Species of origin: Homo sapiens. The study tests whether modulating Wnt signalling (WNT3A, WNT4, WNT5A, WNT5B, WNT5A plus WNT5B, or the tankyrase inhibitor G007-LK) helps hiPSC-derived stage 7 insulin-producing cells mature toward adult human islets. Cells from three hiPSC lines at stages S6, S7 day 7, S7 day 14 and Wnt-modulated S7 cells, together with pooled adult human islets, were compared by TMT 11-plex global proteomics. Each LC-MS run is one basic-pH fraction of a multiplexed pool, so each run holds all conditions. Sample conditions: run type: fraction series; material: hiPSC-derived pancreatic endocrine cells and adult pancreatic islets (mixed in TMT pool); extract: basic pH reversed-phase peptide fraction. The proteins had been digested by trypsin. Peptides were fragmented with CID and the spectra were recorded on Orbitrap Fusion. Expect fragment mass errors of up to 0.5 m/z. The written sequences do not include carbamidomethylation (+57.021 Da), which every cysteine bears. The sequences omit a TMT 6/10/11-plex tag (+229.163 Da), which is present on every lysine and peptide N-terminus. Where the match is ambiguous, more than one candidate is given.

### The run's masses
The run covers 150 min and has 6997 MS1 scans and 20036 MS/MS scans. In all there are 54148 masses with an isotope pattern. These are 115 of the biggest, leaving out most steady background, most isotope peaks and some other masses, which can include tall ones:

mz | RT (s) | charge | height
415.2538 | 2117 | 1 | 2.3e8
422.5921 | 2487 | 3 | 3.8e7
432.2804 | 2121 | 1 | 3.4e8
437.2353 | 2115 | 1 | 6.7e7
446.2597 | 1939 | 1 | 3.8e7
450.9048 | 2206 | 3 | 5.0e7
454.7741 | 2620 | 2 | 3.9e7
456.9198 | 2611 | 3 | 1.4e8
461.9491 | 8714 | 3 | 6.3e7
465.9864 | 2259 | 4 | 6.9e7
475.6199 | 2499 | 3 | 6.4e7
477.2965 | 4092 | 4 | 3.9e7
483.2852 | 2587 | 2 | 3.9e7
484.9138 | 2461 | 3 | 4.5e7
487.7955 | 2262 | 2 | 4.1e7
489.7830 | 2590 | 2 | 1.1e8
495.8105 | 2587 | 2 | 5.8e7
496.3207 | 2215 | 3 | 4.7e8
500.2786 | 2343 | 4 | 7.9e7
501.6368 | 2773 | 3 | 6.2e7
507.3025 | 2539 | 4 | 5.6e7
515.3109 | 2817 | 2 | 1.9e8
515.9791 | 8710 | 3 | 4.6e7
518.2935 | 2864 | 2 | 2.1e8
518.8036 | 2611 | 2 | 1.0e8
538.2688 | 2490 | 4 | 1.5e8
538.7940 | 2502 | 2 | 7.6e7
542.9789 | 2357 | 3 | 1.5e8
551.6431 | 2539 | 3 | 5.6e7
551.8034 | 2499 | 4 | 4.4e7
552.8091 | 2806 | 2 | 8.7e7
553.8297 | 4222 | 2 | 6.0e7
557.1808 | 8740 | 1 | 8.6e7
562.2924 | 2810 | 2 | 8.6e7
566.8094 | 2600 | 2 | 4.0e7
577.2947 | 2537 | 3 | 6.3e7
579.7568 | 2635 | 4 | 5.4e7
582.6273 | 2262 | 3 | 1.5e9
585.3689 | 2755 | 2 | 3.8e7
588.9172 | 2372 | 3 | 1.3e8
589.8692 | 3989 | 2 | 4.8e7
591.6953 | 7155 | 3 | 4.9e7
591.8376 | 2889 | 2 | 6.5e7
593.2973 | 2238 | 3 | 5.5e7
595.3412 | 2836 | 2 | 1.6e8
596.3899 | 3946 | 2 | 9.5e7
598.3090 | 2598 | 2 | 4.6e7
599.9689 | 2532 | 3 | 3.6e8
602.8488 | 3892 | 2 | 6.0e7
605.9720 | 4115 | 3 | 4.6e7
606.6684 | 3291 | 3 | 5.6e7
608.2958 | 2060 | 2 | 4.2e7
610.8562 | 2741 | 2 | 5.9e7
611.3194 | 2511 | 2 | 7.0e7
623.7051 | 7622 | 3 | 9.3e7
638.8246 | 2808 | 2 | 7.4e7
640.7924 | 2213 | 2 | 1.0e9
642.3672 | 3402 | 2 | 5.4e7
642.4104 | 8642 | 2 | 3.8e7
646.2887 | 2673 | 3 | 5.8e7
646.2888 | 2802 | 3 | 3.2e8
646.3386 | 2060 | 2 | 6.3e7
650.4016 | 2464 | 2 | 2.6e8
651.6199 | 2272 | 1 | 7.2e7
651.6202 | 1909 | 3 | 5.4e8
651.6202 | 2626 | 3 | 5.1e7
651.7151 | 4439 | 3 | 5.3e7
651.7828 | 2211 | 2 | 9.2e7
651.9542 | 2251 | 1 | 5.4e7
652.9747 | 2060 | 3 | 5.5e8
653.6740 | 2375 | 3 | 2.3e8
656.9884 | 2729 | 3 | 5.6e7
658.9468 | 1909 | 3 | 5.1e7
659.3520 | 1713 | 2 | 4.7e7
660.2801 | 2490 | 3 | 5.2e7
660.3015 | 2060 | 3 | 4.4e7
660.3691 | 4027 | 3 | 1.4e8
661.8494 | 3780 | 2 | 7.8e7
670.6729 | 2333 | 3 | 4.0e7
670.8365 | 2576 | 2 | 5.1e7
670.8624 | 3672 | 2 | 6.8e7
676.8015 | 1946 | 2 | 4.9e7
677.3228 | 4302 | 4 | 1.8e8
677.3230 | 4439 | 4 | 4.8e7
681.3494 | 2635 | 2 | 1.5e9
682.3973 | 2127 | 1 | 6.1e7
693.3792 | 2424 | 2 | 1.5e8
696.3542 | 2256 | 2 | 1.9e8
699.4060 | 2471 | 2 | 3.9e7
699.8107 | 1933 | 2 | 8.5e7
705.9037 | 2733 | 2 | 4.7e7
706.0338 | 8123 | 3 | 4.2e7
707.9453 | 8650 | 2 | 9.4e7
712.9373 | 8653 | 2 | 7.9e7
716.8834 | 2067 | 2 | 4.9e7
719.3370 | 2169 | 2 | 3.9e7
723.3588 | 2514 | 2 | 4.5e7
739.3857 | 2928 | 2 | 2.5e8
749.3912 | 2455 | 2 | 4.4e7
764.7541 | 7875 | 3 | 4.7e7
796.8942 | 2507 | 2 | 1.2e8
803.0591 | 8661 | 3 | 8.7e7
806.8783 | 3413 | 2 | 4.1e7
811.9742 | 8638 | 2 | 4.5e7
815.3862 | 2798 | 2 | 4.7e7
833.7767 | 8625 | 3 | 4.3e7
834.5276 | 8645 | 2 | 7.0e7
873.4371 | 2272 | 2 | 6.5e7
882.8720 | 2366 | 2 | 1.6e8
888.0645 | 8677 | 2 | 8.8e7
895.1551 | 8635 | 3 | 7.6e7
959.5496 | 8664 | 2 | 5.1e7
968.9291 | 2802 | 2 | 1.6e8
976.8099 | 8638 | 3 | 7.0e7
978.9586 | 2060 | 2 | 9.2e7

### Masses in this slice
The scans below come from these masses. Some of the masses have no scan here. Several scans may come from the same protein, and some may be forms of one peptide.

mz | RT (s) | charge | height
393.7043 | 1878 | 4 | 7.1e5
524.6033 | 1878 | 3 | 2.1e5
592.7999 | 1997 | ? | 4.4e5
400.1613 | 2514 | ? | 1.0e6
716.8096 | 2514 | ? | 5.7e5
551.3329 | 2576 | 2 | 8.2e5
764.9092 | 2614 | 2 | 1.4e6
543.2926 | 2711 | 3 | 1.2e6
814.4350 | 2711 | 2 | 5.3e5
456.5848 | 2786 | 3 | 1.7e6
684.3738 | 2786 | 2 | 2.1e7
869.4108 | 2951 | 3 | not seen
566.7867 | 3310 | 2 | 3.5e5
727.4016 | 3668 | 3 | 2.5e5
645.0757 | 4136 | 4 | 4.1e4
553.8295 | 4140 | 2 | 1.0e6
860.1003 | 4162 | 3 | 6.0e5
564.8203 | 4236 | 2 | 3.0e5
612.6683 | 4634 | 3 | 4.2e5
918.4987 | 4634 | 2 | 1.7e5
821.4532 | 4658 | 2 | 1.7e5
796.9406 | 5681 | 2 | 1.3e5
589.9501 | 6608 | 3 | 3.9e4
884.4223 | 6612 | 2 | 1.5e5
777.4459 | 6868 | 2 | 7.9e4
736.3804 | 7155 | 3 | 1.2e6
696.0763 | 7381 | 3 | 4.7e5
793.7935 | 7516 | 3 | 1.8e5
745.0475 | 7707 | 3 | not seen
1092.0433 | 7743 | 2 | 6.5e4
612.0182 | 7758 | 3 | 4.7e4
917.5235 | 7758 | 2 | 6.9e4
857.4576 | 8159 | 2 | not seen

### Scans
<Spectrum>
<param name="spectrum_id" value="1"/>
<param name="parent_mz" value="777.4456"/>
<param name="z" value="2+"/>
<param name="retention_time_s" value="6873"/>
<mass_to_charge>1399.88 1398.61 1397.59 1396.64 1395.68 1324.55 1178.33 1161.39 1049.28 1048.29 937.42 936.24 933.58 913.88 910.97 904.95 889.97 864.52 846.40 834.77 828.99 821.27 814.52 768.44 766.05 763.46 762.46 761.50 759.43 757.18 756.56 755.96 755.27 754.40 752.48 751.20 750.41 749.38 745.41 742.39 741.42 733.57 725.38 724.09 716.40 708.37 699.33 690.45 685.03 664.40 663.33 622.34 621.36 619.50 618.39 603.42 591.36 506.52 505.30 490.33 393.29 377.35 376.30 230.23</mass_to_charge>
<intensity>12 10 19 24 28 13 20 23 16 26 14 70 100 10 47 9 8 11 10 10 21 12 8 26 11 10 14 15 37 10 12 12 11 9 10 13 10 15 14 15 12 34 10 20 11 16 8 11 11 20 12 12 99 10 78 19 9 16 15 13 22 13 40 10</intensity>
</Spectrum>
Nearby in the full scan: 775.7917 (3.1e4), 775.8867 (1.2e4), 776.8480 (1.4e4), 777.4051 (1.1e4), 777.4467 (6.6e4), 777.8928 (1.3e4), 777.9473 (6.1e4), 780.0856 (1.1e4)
Best candidate: YIDSIDLEK, confident
Source protein: CTP synthase 2 (CTPS2, Q9NRF8)
Annotated peaks: 376.30 y1, 505.30 y2, 618.39 y3, 733.57 y4, 846.40 y5, 933.58 y6, 393.29 b1, 506.52 b2, 621.36 b3, 708.37 b4, 821.27 b5, 936.24 b6, 716.40 y4-NH3, 603.42 b3-H2O, 690.45 b4-H2O, 768.44 prec-H2O++, 377.35 y1 M+1, 619.50 y3 M+1, 622.34 b3 M+1, 937.42 b6 M+1

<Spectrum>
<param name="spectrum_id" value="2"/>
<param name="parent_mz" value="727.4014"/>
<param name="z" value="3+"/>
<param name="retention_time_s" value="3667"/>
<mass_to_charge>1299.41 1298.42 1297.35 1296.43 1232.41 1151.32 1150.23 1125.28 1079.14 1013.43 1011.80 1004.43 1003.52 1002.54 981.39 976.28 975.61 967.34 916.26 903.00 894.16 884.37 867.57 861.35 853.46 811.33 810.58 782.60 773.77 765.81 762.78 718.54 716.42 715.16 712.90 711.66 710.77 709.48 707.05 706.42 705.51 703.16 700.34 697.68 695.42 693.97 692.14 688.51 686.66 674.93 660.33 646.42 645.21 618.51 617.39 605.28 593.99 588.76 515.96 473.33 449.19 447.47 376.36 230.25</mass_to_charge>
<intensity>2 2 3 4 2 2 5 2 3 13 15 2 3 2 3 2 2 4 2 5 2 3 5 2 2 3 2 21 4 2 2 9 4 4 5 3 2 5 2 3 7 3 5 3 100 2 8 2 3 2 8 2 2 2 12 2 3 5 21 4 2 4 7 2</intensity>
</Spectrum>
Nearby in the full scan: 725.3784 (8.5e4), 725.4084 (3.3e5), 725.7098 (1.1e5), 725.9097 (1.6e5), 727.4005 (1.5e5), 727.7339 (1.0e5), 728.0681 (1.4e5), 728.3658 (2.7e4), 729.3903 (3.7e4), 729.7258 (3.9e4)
Best candidate: TLKNDCEEN(deam)GLAK, probable
Source protein: 17S U2 SnRNP complex component HTATSF1 (HTATSF1, O43719)
Annotated peaks: 376.36 y1, 447.47 y2, 617.39 y4, 515.96 b5++, 660.33 b7++, 782.60 b9++, 867.57 b11++, 903.00 b12++, 1013.43 b5-NH3, 618.51 y4 M+1

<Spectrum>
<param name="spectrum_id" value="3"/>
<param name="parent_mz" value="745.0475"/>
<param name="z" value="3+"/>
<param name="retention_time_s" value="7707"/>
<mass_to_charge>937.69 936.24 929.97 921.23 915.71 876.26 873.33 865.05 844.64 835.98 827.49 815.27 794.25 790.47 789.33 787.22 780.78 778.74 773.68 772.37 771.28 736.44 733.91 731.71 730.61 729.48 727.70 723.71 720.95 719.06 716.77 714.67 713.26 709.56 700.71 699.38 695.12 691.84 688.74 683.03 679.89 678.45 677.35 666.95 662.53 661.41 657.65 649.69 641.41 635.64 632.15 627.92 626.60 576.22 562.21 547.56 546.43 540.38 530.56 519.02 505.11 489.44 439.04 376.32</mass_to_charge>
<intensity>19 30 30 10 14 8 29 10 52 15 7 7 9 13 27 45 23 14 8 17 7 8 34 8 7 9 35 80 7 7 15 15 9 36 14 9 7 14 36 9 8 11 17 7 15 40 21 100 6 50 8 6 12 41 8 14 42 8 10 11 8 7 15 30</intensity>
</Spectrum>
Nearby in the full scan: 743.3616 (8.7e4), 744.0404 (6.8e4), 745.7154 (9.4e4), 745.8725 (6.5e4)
Best candidate: YFHAQCNFFQDGLK, confident
Source protein: Arf-GAP with SH3 domain, ANK repeat and PH domain-containing protein 2 (ASAP2, O43150)
Annotated peaks: 376.32 y1, 489.44 y2, 546.43 y3, 661.41 y4, 789.33 y5, 936.24 y6, 921.23 y13++, 540.38 b2, 677.35 b3, 876.26 b5, 439.04 b5++, 519.02 b6++, 576.22 b7++, 649.69 b8++, 787.22 b10++, 844.64 b11++, 873.33 b12++, 547.56 y3 M+1, 662.53 y4 M+1, 790.47 y5 M+1

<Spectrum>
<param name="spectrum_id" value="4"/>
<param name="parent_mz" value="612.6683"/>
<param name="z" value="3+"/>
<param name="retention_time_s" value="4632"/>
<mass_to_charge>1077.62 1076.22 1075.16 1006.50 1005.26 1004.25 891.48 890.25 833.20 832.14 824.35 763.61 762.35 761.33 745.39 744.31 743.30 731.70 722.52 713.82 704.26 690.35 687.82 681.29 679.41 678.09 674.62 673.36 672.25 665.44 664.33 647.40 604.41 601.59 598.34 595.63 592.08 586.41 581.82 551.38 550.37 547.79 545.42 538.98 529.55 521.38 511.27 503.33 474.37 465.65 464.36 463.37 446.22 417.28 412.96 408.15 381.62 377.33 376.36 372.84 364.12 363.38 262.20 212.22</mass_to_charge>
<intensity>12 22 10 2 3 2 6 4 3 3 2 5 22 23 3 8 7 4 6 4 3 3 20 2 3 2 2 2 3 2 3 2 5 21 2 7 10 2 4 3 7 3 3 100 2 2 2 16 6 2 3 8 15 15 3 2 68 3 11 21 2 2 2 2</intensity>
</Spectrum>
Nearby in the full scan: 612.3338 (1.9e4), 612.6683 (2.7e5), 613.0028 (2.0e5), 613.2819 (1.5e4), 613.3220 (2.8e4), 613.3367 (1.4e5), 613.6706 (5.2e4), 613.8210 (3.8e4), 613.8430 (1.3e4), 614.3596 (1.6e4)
Best candidate: EAIEAFNAPNSSK, confident
Source protein: SWI/SNF-related matrix-associated actin-dependent regulator of chromatin subfamily A member 1 (SMARCA1, P28370)
Annotated peaks: 376.36 y1, 463.37 y2, 550.37 y3, 664.33 y4, 761.33 y5, 381.62 y5++, 672.25 b4, 687.82 b11++, 744.31 y5-NH3, 446.22 y2-NH3 or b6++, 377.33 y1 M+1, 464.36 y2 M+1, 745.39 y5-NH3 M+1

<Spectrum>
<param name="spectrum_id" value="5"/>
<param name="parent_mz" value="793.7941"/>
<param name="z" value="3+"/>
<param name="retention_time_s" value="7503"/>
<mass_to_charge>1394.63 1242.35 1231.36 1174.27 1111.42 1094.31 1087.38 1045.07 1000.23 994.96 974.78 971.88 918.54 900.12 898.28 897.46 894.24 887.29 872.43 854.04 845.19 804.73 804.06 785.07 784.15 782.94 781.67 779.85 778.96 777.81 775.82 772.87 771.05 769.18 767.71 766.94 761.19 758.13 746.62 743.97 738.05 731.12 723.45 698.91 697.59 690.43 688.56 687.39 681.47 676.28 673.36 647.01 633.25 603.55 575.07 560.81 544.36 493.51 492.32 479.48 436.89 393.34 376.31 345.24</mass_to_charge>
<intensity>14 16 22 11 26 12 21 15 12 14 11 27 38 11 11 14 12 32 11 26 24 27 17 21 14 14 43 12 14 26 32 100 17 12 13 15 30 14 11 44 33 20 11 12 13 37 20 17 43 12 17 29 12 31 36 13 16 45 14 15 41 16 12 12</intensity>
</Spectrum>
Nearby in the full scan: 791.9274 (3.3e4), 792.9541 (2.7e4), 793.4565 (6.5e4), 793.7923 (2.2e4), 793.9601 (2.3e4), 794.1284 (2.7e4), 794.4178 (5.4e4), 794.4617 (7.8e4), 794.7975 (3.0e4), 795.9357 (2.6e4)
Best candidate: KVVSIYGSSIDVELQQR, confident
Source protein: AP-1 complex subunit gamma-1 (AP1G1, O43747)
Annotated peaks: 673.36 y5, 887.29 y7, 1000.23 y8, 1087.38 y9, 1174.27 y10, 1231.36 y11, 1394.63 y12, 697.59 y12++, 393.34 b3++, 872.43 b4, 436.89 b4++, 493.51 b5++, 575.07 b6++, 603.55 b7++, 647.01 b8++, 690.43 b9++, 804.73 b11++, 854.04 b12++, 918.54 b13++, 974.78 b14++, 681.47 b9-H2O++, 738.05 b10-H2O++, 544.36 y9++ or y4

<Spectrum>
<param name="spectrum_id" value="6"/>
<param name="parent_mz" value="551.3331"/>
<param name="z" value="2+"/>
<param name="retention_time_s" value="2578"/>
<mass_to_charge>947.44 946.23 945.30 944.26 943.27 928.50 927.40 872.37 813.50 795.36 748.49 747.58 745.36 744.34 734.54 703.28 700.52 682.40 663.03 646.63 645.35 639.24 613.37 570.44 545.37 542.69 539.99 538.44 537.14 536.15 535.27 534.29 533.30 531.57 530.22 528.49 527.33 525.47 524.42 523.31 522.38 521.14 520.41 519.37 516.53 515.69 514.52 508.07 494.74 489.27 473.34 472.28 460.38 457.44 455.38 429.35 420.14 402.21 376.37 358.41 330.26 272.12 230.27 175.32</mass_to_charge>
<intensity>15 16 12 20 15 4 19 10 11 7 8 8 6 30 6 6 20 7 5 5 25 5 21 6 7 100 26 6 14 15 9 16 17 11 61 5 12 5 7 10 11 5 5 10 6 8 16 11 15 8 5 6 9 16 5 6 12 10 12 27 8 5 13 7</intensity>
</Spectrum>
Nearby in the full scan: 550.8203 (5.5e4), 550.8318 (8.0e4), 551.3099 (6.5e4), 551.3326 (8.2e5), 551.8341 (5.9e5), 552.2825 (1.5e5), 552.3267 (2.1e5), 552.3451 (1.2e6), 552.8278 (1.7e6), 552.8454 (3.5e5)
Best candidate: QVGVSLNR, confident
Source protein: Phosphatidate phosphatase LPIN1 (LPIN1, Q14693)
Annotated peaks: 175.32 y1, 402.21 y3, 489.27 y4, 645.35 y6, 744.34 y7, 358.41 b1, 457.44 b2, 514.52 b3, 613.37 b4, 700.52 b5, 813.50 b6, 927.40 b7, 272.12 y2-NH3, 472.28 y4-NH3, 570.44 y5-H2O, 682.40 b5-H2O, 330.26 a1, 429.35 a2, 542.69 prec-H2O++, 745.36 y7 M+1, 928.50 b7 M+1

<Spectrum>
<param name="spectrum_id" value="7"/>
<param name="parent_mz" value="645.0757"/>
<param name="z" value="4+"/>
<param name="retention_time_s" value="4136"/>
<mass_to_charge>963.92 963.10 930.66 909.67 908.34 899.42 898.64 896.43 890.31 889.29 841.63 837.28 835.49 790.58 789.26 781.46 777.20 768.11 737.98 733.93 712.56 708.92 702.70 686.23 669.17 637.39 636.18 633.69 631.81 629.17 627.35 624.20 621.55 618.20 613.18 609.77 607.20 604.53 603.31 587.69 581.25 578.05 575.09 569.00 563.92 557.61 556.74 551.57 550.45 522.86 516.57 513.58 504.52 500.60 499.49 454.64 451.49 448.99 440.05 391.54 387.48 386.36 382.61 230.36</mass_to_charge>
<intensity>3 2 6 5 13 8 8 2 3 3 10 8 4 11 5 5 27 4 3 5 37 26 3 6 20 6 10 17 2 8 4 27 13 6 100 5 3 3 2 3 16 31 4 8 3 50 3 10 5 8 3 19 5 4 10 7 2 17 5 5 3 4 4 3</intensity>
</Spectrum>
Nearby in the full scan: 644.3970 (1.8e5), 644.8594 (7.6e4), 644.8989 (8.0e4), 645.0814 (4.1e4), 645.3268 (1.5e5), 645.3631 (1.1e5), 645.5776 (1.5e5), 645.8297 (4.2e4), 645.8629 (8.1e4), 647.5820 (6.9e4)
Best candidate: HSPTEDEESAKAEADAYIR, confident
Source protein: Microtubule-associated protein 1B (MAP1B, P46821)
Annotated peaks: 837.28 y7, 908.34 y8, 633.69 y9++, 669.17 y10++, 712.56 y11++, 777.20 y12++, 841.63 y13++, 708.92 y17+++, 781.46 b5, 896.43 b6, 448.99 b6++, 513.58 b7++, 578.05 b8++, 621.55 b9++, 835.49 b11++, 557.61 b11+++, 581.25 b12+++

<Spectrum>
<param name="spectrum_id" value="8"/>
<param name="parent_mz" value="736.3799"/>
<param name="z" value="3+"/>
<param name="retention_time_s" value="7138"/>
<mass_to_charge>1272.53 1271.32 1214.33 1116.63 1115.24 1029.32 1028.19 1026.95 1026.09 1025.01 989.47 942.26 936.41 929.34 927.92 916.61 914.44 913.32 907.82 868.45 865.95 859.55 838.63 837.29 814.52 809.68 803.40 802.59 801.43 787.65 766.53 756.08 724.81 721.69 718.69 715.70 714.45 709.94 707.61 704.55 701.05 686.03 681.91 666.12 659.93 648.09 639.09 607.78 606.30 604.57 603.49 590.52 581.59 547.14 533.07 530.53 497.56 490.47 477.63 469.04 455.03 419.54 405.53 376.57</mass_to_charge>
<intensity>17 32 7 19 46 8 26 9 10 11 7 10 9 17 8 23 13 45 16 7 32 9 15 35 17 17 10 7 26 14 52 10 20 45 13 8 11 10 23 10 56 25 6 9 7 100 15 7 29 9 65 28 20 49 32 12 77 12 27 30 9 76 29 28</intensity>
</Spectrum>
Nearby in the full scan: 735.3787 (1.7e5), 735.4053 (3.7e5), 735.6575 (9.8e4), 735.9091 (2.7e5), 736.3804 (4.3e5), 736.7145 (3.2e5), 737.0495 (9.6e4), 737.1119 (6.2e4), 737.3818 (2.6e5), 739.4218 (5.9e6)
Best candidate: EMLPHVGVSDFCETK, confident
Source protein: DNA-directed RNA polymerase II subunit RPB2 (POLR2B, P30876)
Annotated peaks: 606.30 y3, 766.53 y4, 913.32 y5, 1028.19 y6, 1115.24 y7, 1214.33 y8, 607.78 y8++, 1271.32 y9, 686.03 y10++, 803.40 y12++, 859.55 y13++, 603.49 b3, 837.29 b5, 419.54 b5++, 936.41 b6, 497.56 b7++, 547.14 b8++, 590.52 b9++, 648.09 b10++, 721.69 b11++, 801.43 b12++, 865.95 b13++, 604.57 b3 M+1, 914.44 y5 M+1, 1029.32 y6 M+1

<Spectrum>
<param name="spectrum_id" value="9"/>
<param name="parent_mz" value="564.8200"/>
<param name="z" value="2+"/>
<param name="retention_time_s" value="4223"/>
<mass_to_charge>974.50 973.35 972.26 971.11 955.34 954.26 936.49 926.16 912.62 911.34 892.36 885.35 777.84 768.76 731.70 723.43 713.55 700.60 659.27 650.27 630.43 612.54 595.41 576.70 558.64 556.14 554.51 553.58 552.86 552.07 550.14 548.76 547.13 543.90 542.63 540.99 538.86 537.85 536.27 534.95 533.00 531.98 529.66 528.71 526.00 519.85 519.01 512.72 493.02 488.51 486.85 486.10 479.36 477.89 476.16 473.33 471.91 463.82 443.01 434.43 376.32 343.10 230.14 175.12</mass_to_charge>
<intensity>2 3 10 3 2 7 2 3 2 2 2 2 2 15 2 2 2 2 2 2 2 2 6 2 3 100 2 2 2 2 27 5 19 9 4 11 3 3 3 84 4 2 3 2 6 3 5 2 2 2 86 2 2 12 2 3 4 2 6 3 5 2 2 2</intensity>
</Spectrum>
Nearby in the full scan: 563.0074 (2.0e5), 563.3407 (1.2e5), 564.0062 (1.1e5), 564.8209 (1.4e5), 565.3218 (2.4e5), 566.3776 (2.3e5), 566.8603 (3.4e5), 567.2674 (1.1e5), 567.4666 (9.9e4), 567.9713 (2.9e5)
Best candidate: no reliable match

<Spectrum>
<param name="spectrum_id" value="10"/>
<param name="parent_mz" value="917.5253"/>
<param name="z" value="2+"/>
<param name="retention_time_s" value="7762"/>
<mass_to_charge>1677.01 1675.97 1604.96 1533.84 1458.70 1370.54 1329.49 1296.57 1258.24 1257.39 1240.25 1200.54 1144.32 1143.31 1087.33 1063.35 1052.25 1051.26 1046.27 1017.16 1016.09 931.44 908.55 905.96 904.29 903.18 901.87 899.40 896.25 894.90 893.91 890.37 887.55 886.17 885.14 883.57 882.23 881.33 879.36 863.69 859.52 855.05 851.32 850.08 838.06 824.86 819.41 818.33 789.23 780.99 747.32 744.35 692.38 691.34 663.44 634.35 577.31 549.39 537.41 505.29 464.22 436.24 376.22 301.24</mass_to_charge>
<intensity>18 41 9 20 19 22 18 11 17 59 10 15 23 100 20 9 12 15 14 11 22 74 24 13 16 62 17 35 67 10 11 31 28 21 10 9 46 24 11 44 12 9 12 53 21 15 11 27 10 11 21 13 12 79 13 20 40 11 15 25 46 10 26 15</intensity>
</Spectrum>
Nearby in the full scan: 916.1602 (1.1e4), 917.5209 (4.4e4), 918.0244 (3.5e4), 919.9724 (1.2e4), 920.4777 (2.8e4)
Best candidate: AYINPDLALEEK, confident
Source protein: Stress-induced-phosphoprotein 1 (STIP1, P31948)
Annotated peaks: 376.22 y1, 505.29 y2, 634.35 y3, 747.32 y4, 818.33 y5, 931.44 y6, 1046.27 y7, 1143.31 y8, 1257.39 y9, 1370.54 y10, 1533.84 y11, 301.24 b1, 464.22 b2, 577.31 b3, 691.34 b4, 903.18 b6, 1087.33 b8, 1200.54 b9, 1329.49 b10, 1458.70 b11, 436.24 a2, 549.39 a3, 908.55 prec-H2O++, 692.38 b4 M+1, 819.41 y5 M+1, 904.29 b6 M+1, 1144.32 y8 M+1, 1258.24 y9 M+1

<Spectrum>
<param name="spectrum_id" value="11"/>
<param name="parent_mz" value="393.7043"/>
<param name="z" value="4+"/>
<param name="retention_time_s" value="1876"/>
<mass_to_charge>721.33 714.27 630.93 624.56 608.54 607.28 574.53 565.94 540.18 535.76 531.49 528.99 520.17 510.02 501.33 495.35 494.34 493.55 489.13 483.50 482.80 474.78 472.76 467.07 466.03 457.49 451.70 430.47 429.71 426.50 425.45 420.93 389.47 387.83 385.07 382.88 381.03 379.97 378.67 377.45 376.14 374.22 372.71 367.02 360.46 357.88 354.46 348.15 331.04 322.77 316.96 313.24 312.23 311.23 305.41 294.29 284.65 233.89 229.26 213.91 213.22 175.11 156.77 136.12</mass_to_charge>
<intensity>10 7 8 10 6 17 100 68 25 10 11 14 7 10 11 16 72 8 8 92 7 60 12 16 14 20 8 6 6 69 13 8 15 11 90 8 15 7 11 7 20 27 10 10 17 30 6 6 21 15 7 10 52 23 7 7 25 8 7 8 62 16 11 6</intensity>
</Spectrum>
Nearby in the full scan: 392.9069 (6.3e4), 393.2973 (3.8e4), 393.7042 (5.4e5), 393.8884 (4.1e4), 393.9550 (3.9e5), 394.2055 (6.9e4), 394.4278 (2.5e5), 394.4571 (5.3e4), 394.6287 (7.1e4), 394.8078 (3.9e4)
Best candidate: TYLNHCELHR, confident
Source protein: Follistatin-related protein 1 (FSTL1, Q12841)
Annotated peaks: 175.11 y1, 312.23 y2, 156.77 y2++, 425.45 y3, 213.22 y3++, 714.27 y5, 357.88 y5++, 426.50 y6++, 483.50 y7++, 322.77 y7+++, 331.04 b1, 494.34 b2, 607.28 b3, 721.33 b4, 429.71 b5++, 510.02 b6++, 574.53 b7++, 630.93 b8++, 389.47 prec-H2O++++, 136.12 imm. Y, 495.35 b2 M+1

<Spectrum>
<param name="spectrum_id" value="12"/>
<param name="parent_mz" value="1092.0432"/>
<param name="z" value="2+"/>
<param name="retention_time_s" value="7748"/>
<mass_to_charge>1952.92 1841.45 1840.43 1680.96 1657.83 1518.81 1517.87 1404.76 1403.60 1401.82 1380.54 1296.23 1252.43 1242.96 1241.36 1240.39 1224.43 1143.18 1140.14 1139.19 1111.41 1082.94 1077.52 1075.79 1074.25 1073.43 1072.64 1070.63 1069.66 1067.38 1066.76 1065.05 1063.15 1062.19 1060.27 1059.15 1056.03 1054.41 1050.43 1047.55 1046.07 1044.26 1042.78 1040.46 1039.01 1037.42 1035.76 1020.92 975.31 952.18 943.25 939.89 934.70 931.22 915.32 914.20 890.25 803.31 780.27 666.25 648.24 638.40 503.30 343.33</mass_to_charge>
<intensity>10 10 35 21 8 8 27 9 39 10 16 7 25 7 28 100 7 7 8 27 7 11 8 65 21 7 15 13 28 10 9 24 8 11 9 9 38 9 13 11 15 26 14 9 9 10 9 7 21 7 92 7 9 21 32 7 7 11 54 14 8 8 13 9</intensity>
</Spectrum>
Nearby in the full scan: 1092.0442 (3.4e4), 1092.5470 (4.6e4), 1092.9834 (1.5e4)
Best candidate: LCYNYPVIQNYYTSR, confident
Source protein: Protein ELYS (AHCTF1, Q8WYP5)
Annotated peaks: 803.31 y6, 931.22 y7, 1044.26 y8, 1143.18 y9, 1240.39 y10, 1403.60 y11, 1840.43 y14, 503.30 b2, 666.25 b3, 780.27 b4, 943.25 b5, 1040.46 b6, 1139.19 b7, 1252.43 b8, 1380.54 b9, 1657.83 b11, 914.20 y7-NH3, 648.24 b3-H2O, 915.32 a5, 1111.41 a7, 1224.43 a8, 1082.94 prec-H2O++, 1140.14 b7 M+1, 1241.36 y10 M+1, 1404.76 y11 M+1, 1841.45 y14 M+1

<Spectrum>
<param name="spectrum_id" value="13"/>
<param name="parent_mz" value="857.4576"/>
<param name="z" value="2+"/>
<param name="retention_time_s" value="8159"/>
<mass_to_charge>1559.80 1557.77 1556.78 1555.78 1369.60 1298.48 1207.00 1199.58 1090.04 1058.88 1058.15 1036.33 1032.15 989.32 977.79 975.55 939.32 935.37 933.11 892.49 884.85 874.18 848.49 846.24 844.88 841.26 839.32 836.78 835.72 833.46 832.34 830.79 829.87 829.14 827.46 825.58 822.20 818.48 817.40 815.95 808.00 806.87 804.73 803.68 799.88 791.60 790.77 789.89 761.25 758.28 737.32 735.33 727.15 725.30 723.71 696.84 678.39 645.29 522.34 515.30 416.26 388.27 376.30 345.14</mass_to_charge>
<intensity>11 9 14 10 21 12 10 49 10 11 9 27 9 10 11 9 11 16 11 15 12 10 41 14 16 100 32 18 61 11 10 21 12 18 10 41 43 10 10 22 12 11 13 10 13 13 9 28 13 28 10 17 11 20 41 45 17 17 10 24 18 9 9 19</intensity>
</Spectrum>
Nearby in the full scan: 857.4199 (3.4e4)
Best candidate: DAVYTLSAMTSGIR, confident
Source protein: TRIO and F-actin-binding protein (TRIOBP, Q9H2D6)
Annotated peaks: 735.33 y7, 822.20 y8, 935.37 y9, 1036.33 y10, 1199.58 y11, 1298.48 y12, 416.26 b2, 515.30 b3, 678.39 b4, 892.49 b6, 761.25 b5-H2O, 388.27 a2, 345.14 b1 or y3, 1369.60 y13 or b11, 848.49 prec-H2O++

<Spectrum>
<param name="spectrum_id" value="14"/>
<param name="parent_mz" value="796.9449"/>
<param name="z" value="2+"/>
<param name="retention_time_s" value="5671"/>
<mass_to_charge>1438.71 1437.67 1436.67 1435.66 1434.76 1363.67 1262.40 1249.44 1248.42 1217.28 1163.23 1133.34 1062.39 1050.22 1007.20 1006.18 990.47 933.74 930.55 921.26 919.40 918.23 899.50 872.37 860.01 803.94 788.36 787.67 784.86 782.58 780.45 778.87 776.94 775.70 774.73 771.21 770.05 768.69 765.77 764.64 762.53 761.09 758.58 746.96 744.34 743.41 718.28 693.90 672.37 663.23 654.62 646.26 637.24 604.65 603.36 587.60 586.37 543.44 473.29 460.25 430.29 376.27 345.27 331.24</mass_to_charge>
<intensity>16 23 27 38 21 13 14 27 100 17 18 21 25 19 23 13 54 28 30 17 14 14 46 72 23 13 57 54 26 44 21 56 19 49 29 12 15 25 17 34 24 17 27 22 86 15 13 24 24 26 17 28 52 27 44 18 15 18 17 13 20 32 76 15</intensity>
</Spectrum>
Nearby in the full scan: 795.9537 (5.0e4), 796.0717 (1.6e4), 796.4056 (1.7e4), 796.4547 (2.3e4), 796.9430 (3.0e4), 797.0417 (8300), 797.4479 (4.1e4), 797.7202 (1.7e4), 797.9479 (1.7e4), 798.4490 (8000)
Best candidate: TVIEQVYAN(deam)GIR, confident
Source protein: E3 ubiquitin-protein ligase MARCHF6 (MARCHF6, O60337)
Annotated peaks: 345.27 y3, 460.25 y4, 921.26 y8, 1262.40 y11, 331.24 b1, 430.29 b2, 543.44 b3, 672.37 b4, 899.50 b6, 1062.39 b7, 1248.42 b9, 782.58 b5-H2O, 788.36 prec-H2O++, 1249.44 b9 M+1

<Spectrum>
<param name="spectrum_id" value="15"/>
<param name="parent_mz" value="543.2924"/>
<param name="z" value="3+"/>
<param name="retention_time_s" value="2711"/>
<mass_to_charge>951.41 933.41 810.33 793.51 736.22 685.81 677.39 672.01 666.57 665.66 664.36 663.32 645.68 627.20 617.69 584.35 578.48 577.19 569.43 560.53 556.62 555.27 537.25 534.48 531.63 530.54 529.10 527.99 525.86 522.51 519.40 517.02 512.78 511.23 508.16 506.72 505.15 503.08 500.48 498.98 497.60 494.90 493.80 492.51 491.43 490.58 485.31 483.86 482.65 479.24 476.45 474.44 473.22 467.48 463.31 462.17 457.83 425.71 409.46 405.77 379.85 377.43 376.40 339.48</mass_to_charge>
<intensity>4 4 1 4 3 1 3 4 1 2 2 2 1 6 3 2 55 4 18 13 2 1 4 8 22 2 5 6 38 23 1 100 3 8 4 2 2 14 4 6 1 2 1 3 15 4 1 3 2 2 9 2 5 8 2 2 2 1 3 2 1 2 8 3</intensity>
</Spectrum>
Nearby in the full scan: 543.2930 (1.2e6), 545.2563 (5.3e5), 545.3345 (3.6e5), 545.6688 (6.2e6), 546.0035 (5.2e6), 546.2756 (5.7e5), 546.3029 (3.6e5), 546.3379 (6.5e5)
Best candidate: M(ox)SISEGTVSDK, confident
Source protein: Microtubule-associated protein 1B (MAP1B, P46821)
Annotated peaks: 376.40 y1, 491.43 y2, 578.48 y3, 793.51 b5, 476.45 b7++, 525.86 b8++, 569.43 b9++, 517.02 b8-H2O++, 377.43 y1 M+1, 492.51 y2 M+1

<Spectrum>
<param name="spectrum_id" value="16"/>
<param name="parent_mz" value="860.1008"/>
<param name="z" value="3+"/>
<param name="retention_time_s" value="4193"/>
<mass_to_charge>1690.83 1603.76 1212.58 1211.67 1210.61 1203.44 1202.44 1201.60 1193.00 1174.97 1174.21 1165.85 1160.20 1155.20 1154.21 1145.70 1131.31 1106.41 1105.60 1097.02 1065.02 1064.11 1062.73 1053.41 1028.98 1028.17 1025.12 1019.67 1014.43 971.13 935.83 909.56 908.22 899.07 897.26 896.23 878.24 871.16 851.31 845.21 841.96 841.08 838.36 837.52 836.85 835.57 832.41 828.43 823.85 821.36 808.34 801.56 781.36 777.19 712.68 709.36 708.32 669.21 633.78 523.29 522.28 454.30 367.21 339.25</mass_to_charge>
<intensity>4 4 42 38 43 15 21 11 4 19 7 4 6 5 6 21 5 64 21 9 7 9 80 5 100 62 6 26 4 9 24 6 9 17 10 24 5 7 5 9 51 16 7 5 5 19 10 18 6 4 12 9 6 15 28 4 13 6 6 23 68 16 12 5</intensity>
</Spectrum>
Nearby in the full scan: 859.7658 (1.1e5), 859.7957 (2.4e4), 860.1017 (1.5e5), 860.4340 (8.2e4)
Best candidate: HSPTEDEESAKAEADAYIR selected as M+1, confident
Source protein: Microtubule-associated protein 1B (MAP1B, P46821)
Annotated peaks: 522.28 y4, 708.32 y6, 837.52 y7, 908.22 y8, 669.21 y10++, 712.68 y11++, 777.19 y12++, 899.07 y14++, 1014.43 y16++, 1062.73 y17++, 1106.41 y18++, 367.21 b1, 454.30 b2, 781.36 b5, 896.23 b6, 835.57 b11++, 871.16 b12++, 935.83 b13++, 971.13 b14++, 1028.98 b15++, 1064.11 b16++, 1145.70 b17++, 1202.44 b18++, 832.41 y13-H2O++, 1053.41 y17-H2O++, 1097.02 y18-H2O++, 1019.67 b15-H2O++, 1193.00 b18-H2O++, 339.25 a1, 709.36 y6 M+1, 897.26 b6 M+1

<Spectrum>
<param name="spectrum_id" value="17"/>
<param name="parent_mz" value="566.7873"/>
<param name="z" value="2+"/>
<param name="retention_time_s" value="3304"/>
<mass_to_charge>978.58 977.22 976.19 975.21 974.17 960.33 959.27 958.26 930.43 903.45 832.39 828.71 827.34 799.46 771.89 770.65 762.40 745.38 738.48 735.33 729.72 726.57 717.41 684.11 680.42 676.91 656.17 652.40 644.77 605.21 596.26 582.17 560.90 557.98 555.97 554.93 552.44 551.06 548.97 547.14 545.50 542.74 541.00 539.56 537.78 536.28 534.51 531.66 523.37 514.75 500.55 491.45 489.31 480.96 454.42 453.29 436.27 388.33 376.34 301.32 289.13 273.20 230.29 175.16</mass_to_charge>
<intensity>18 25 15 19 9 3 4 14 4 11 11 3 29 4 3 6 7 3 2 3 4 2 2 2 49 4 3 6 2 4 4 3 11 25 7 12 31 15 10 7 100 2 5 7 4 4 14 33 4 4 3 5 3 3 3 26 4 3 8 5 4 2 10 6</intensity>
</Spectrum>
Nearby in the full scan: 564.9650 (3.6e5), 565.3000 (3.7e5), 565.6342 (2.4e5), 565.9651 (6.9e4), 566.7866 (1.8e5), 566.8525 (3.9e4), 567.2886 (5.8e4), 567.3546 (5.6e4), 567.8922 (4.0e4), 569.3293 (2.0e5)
Best candidate: ASYEFMR, confident
Source protein: Pleckstrin homology domain-containing family J member 1 (PLEKHJ1, Q9NW61)
Annotated peaks: 175.16 y1, 453.29 y3, 582.17 y4, 745.38 y5, 832.39 y6, 301.32 b1, 388.33 b2, 551.06 b3, 680.42 b4, 827.34 b5, 958.26 b6, 289.13 y2-NH3, 436.27 y3-NH3, 273.20 a1, 523.37 a3, 557.98 prec-H2O++, 454.42 y3 M+1, 959.27 b6 M+1

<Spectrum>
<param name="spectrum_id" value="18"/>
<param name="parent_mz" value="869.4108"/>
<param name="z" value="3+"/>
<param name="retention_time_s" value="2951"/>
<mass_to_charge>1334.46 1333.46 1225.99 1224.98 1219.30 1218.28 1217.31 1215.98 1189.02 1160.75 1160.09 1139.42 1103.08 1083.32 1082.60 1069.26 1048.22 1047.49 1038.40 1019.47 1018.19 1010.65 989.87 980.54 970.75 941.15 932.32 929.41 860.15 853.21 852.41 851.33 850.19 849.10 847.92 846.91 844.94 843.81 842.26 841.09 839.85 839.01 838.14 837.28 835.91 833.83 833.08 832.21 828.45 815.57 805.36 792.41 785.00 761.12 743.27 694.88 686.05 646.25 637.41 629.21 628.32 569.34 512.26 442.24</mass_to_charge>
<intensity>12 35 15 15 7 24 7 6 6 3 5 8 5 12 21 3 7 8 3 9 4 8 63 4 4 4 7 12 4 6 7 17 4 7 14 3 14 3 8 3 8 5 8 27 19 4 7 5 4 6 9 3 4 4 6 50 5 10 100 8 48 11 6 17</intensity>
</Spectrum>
Best candidate: GPQGPP(ox)GPP(ox)GDDGMRGEDGEIGPR, likely
Source protein: Collagen alpha-1(XI) chain (COL11A1, P12107), if the peptide is right
Annotated peaks: 442.24 y4, 628.32 y6, 929.41 y9, 637.41 y12++, 694.88 y13++, 837.28 y16++, 1019.47 y20++, 512.26 b3, 569.34 b4, 1333.46 b12, 839.85 b15++, 932.32 b17++, 989.87 b18++, 1083.32 b20++, 1139.42 b21++, 629.21 y6 M+1, 1334.46 b12 M+1

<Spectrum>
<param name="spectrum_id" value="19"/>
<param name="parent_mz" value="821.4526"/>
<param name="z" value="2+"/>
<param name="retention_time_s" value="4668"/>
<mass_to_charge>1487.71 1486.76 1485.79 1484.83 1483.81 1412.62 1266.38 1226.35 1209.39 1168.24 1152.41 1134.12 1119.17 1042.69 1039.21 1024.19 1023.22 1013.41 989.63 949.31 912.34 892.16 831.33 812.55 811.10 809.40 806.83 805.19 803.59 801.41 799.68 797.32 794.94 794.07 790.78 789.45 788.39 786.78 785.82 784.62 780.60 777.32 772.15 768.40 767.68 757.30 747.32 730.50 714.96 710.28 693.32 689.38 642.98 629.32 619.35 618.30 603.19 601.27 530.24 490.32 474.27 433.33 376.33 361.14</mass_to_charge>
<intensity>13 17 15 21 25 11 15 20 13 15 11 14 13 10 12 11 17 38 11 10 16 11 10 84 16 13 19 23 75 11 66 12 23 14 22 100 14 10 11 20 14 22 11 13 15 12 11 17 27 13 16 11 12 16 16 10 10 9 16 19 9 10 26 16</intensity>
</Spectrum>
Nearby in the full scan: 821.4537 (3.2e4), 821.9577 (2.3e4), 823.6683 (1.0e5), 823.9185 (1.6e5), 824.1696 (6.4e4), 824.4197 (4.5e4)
Best candidate: WNVTTTNYGK, confident
Source protein: E3 ubiquitin-protein ligase RNF123 (RNF123, Q5XPI4)
Annotated peaks: 376.33 y1, 433.33 y2, 710.28 y4, 912.34 y6, 1013.41 y7, 530.24 b2, 629.32 b3, 730.50 b4, 831.33 b5, 1209.39 b8, 1266.38 b9, 693.32 y4-NH3, 601.27 a3, 812.55 prec-H2O++

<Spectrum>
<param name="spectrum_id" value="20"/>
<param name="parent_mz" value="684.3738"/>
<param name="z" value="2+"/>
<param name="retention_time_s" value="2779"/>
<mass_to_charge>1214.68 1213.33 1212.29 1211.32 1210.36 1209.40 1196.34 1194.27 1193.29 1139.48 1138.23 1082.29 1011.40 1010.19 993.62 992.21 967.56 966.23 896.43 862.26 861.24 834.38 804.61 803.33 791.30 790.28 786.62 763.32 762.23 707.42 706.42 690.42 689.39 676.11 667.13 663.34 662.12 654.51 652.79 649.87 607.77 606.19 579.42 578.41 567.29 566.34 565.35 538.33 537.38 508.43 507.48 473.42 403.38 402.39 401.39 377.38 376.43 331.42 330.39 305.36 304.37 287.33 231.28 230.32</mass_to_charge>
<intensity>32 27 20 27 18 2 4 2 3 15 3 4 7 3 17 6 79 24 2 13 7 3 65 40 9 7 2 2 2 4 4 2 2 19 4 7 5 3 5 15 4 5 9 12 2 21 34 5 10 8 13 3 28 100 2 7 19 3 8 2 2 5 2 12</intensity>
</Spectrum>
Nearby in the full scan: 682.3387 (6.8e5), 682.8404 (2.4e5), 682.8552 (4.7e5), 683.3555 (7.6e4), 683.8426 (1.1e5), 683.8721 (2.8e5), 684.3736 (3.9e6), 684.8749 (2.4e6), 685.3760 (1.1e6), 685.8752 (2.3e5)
Best candidate: GDYPQAMK, confident
Source protein: Stress-induced-phosphoprotein 1 (STIP1, P31948)
Annotated peaks: 376.43 y1, 507.48 y2, 578.41 y3, 706.42 y4, 803.33 y5, 287.33 b1, 565.35 b3, 790.28 b5, 689.39 y4-NH3, 537.38 a3, 402.39 b2 or y5++, 377.38 y1 M+1

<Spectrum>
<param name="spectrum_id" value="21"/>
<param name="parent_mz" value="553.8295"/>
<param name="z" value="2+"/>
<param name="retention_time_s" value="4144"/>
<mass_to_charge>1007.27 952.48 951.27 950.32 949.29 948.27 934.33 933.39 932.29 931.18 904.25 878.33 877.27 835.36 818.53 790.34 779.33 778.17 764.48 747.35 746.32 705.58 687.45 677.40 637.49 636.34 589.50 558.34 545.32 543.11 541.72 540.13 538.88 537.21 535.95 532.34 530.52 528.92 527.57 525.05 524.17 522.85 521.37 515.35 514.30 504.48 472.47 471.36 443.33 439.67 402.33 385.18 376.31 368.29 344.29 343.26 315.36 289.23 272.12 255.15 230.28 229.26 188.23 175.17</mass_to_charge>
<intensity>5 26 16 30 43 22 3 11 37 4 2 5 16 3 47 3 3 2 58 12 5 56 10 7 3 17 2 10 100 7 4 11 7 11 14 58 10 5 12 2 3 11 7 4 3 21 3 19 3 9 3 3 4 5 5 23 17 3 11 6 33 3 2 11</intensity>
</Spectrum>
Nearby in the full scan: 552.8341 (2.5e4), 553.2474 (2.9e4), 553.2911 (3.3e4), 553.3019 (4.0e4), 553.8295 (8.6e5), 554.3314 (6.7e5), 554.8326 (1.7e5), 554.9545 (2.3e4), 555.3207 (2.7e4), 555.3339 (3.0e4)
Best candidate: IQSFINR, confident
Source protein: Vacuolar fusion protein CCZ1 homolog (CCZ1, P86791)
Annotated peaks: 175.17 y1, 289.23 y2, 402.33 y3, 636.34 y5, 764.48 y6, 343.26 b1, 471.36 b2, 558.34 b3, 705.58 b4, 818.53 b5, 272.12 y2-NH3, 385.18 y3-NH3, 532.34 y4-NH3, 747.35 y6-NH3, 687.45 b4-H2O, 315.36 a1, 443.33 a2, 530.52 a3, 677.40 a4, 545.32 prec-H2O++, 472.47 b2 M+1, 637.49 y5 M+1

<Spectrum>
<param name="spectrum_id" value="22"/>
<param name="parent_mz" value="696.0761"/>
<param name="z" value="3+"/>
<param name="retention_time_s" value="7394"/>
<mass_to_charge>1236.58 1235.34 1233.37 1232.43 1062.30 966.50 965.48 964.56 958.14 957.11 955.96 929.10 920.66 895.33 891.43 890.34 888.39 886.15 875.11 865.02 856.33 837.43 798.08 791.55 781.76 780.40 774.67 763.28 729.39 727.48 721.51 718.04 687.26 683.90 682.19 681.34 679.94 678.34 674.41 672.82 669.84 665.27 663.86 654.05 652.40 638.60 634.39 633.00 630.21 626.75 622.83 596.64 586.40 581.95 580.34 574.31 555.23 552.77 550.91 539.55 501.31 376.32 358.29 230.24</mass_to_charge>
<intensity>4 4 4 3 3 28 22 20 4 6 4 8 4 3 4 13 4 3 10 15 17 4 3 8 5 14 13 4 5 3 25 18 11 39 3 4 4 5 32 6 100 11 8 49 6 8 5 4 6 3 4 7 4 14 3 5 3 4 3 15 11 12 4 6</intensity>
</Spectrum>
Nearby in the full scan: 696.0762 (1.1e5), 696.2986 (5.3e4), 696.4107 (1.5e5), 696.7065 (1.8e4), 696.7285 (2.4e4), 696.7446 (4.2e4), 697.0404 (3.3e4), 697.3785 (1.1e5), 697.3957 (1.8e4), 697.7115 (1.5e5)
Best candidate: QFTDLKDQLYK, confident
Source protein: Breast cancer metastasis-suppressor 1-like protein (BRMS1L, Q5PSV4)
Annotated peaks: 376.32 y1, 539.55 y2, 652.40 y3, 780.40 y4, 683.90 y7++, 791.55 y9++, 865.02 y10++, 358.29 b1, 721.51 b4, 596.64 b6++, 654.05 b7++, 718.04 b8++, 774.67 b9++, 674.41 y7-H2O++, 856.33 b10++ or y10-H2O++

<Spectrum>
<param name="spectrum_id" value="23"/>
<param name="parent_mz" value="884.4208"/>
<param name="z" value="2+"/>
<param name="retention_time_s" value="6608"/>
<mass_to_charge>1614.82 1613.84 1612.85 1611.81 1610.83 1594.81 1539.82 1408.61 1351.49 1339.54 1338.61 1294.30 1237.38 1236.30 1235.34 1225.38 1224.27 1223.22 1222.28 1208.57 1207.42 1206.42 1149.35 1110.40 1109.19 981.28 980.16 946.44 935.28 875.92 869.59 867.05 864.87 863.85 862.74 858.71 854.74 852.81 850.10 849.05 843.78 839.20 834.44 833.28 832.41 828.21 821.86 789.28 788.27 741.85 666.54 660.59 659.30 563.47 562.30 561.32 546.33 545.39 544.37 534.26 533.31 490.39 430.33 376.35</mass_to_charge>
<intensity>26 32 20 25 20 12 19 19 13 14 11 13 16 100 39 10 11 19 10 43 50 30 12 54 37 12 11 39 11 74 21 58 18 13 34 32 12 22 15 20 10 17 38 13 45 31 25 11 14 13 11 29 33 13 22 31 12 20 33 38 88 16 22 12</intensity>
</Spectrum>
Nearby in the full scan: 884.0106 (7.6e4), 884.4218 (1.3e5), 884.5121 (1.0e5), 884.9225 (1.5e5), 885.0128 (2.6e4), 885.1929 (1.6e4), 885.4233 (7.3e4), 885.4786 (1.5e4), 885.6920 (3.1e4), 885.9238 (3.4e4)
Best candidate: GMDSCSLEIANWR, probable
Source protein: Kinesin-like protein KIF22 (KIF22, Q14807)
Annotated peaks: 659.30 y5, 788.27 y6, 1235.34 y10, 533.31 b3, 867.05 b6, 980.16 b7, 1109.19 b8, 1222.28 b9, 849.05 b6-H2O, 839.20 a6, 534.26 b3 M+1

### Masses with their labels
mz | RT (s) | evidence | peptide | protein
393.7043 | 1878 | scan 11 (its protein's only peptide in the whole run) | TYLNHCELHR | FSTL1 (rests on one peptide)
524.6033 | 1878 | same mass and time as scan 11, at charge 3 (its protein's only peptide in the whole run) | TYLNHCELHR | FSTL1 (rests on one peptide)
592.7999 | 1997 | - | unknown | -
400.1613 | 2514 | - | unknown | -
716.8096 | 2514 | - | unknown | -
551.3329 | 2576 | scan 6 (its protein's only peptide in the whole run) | QVGVSLNR | LPIN1 (rests on one peptide)
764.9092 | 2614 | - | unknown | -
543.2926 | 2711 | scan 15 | M(ox)SISEGTVSDK | MAP1B
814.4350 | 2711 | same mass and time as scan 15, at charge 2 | M(ox)SISEGTVSDK | MAP1B
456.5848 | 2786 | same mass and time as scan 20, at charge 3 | GDYPQAMK | STIP1
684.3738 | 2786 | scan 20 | GDYPQAMK | STIP1
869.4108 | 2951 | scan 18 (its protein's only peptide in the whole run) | GPQGPP(ox)GPP(ox)GDDGMRGEDGEIGPR (uncertain) | COL11A1, if the peptide is right (rests on one peptide)
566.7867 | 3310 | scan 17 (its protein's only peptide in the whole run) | ASYEFMR | PLEKHJ1 (rests on one peptide)
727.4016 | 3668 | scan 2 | TLKNDCEEN(deam)GLAK | HTATSF1
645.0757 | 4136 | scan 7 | HSPTEDEESAKAEADAYIR | MAP1B
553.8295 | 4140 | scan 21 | IQSFINR | CCZ1
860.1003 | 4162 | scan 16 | HSPTEDEESAKAEADAYIR selected as M+1 | MAP1B
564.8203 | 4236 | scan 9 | unknown | -
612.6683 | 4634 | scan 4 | EAIEAFNAPNSSK | SMARCA1
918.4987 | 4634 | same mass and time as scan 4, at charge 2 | EAIEAFNAPNSSK | SMARCA1
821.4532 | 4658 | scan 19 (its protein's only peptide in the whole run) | WNVTTTNYGK | RNF123 (rests on one peptide)
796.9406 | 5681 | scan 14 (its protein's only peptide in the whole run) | TVIEQVYAN(deam)GIR | MARCHF6 (rests on one peptide)
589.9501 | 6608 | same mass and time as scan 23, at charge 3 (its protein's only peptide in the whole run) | GMDSCSLEIANWR | KIF22 (rests on one peptide)
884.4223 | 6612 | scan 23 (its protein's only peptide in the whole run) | GMDSCSLEIANWR | KIF22 (rests on one peptide)
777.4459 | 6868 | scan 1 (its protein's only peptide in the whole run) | YIDSIDLEK | CTPS2 (rests on one peptide)
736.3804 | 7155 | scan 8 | EMLPHVGVSDFCETK | POLR2B
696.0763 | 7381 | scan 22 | QFTDLKDQLYK | BRMS1L
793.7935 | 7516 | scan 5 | KVVSIYGSSIDVELQQR | AP1G1
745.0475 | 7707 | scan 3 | YFHAQCNFFQDGLK | ASAP2
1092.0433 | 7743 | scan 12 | LCYNYPVIQNYYTSR | AHCTF1
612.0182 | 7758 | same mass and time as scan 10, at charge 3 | AYINPDLALEEK | STIP1
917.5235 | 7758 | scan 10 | AYINPDLALEEK | STIP1
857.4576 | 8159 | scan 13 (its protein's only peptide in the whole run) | DAVYTLSAMTSGIR | TRIOBP (rests on one peptide)

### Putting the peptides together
- Scans 7, 15 and 16: 2 peptides of Microtubule-associated protein 1B (MAP1B, P46821). These scans cover residues 969-987 and 1519-1529 of its 2468 residues.
- Scans 10 and 20: 2 peptides of Stress-induced-phosphoprotein 1 (STIP1, P31948). These scans cover residues 353-364 and 374-381 of its 543 residues.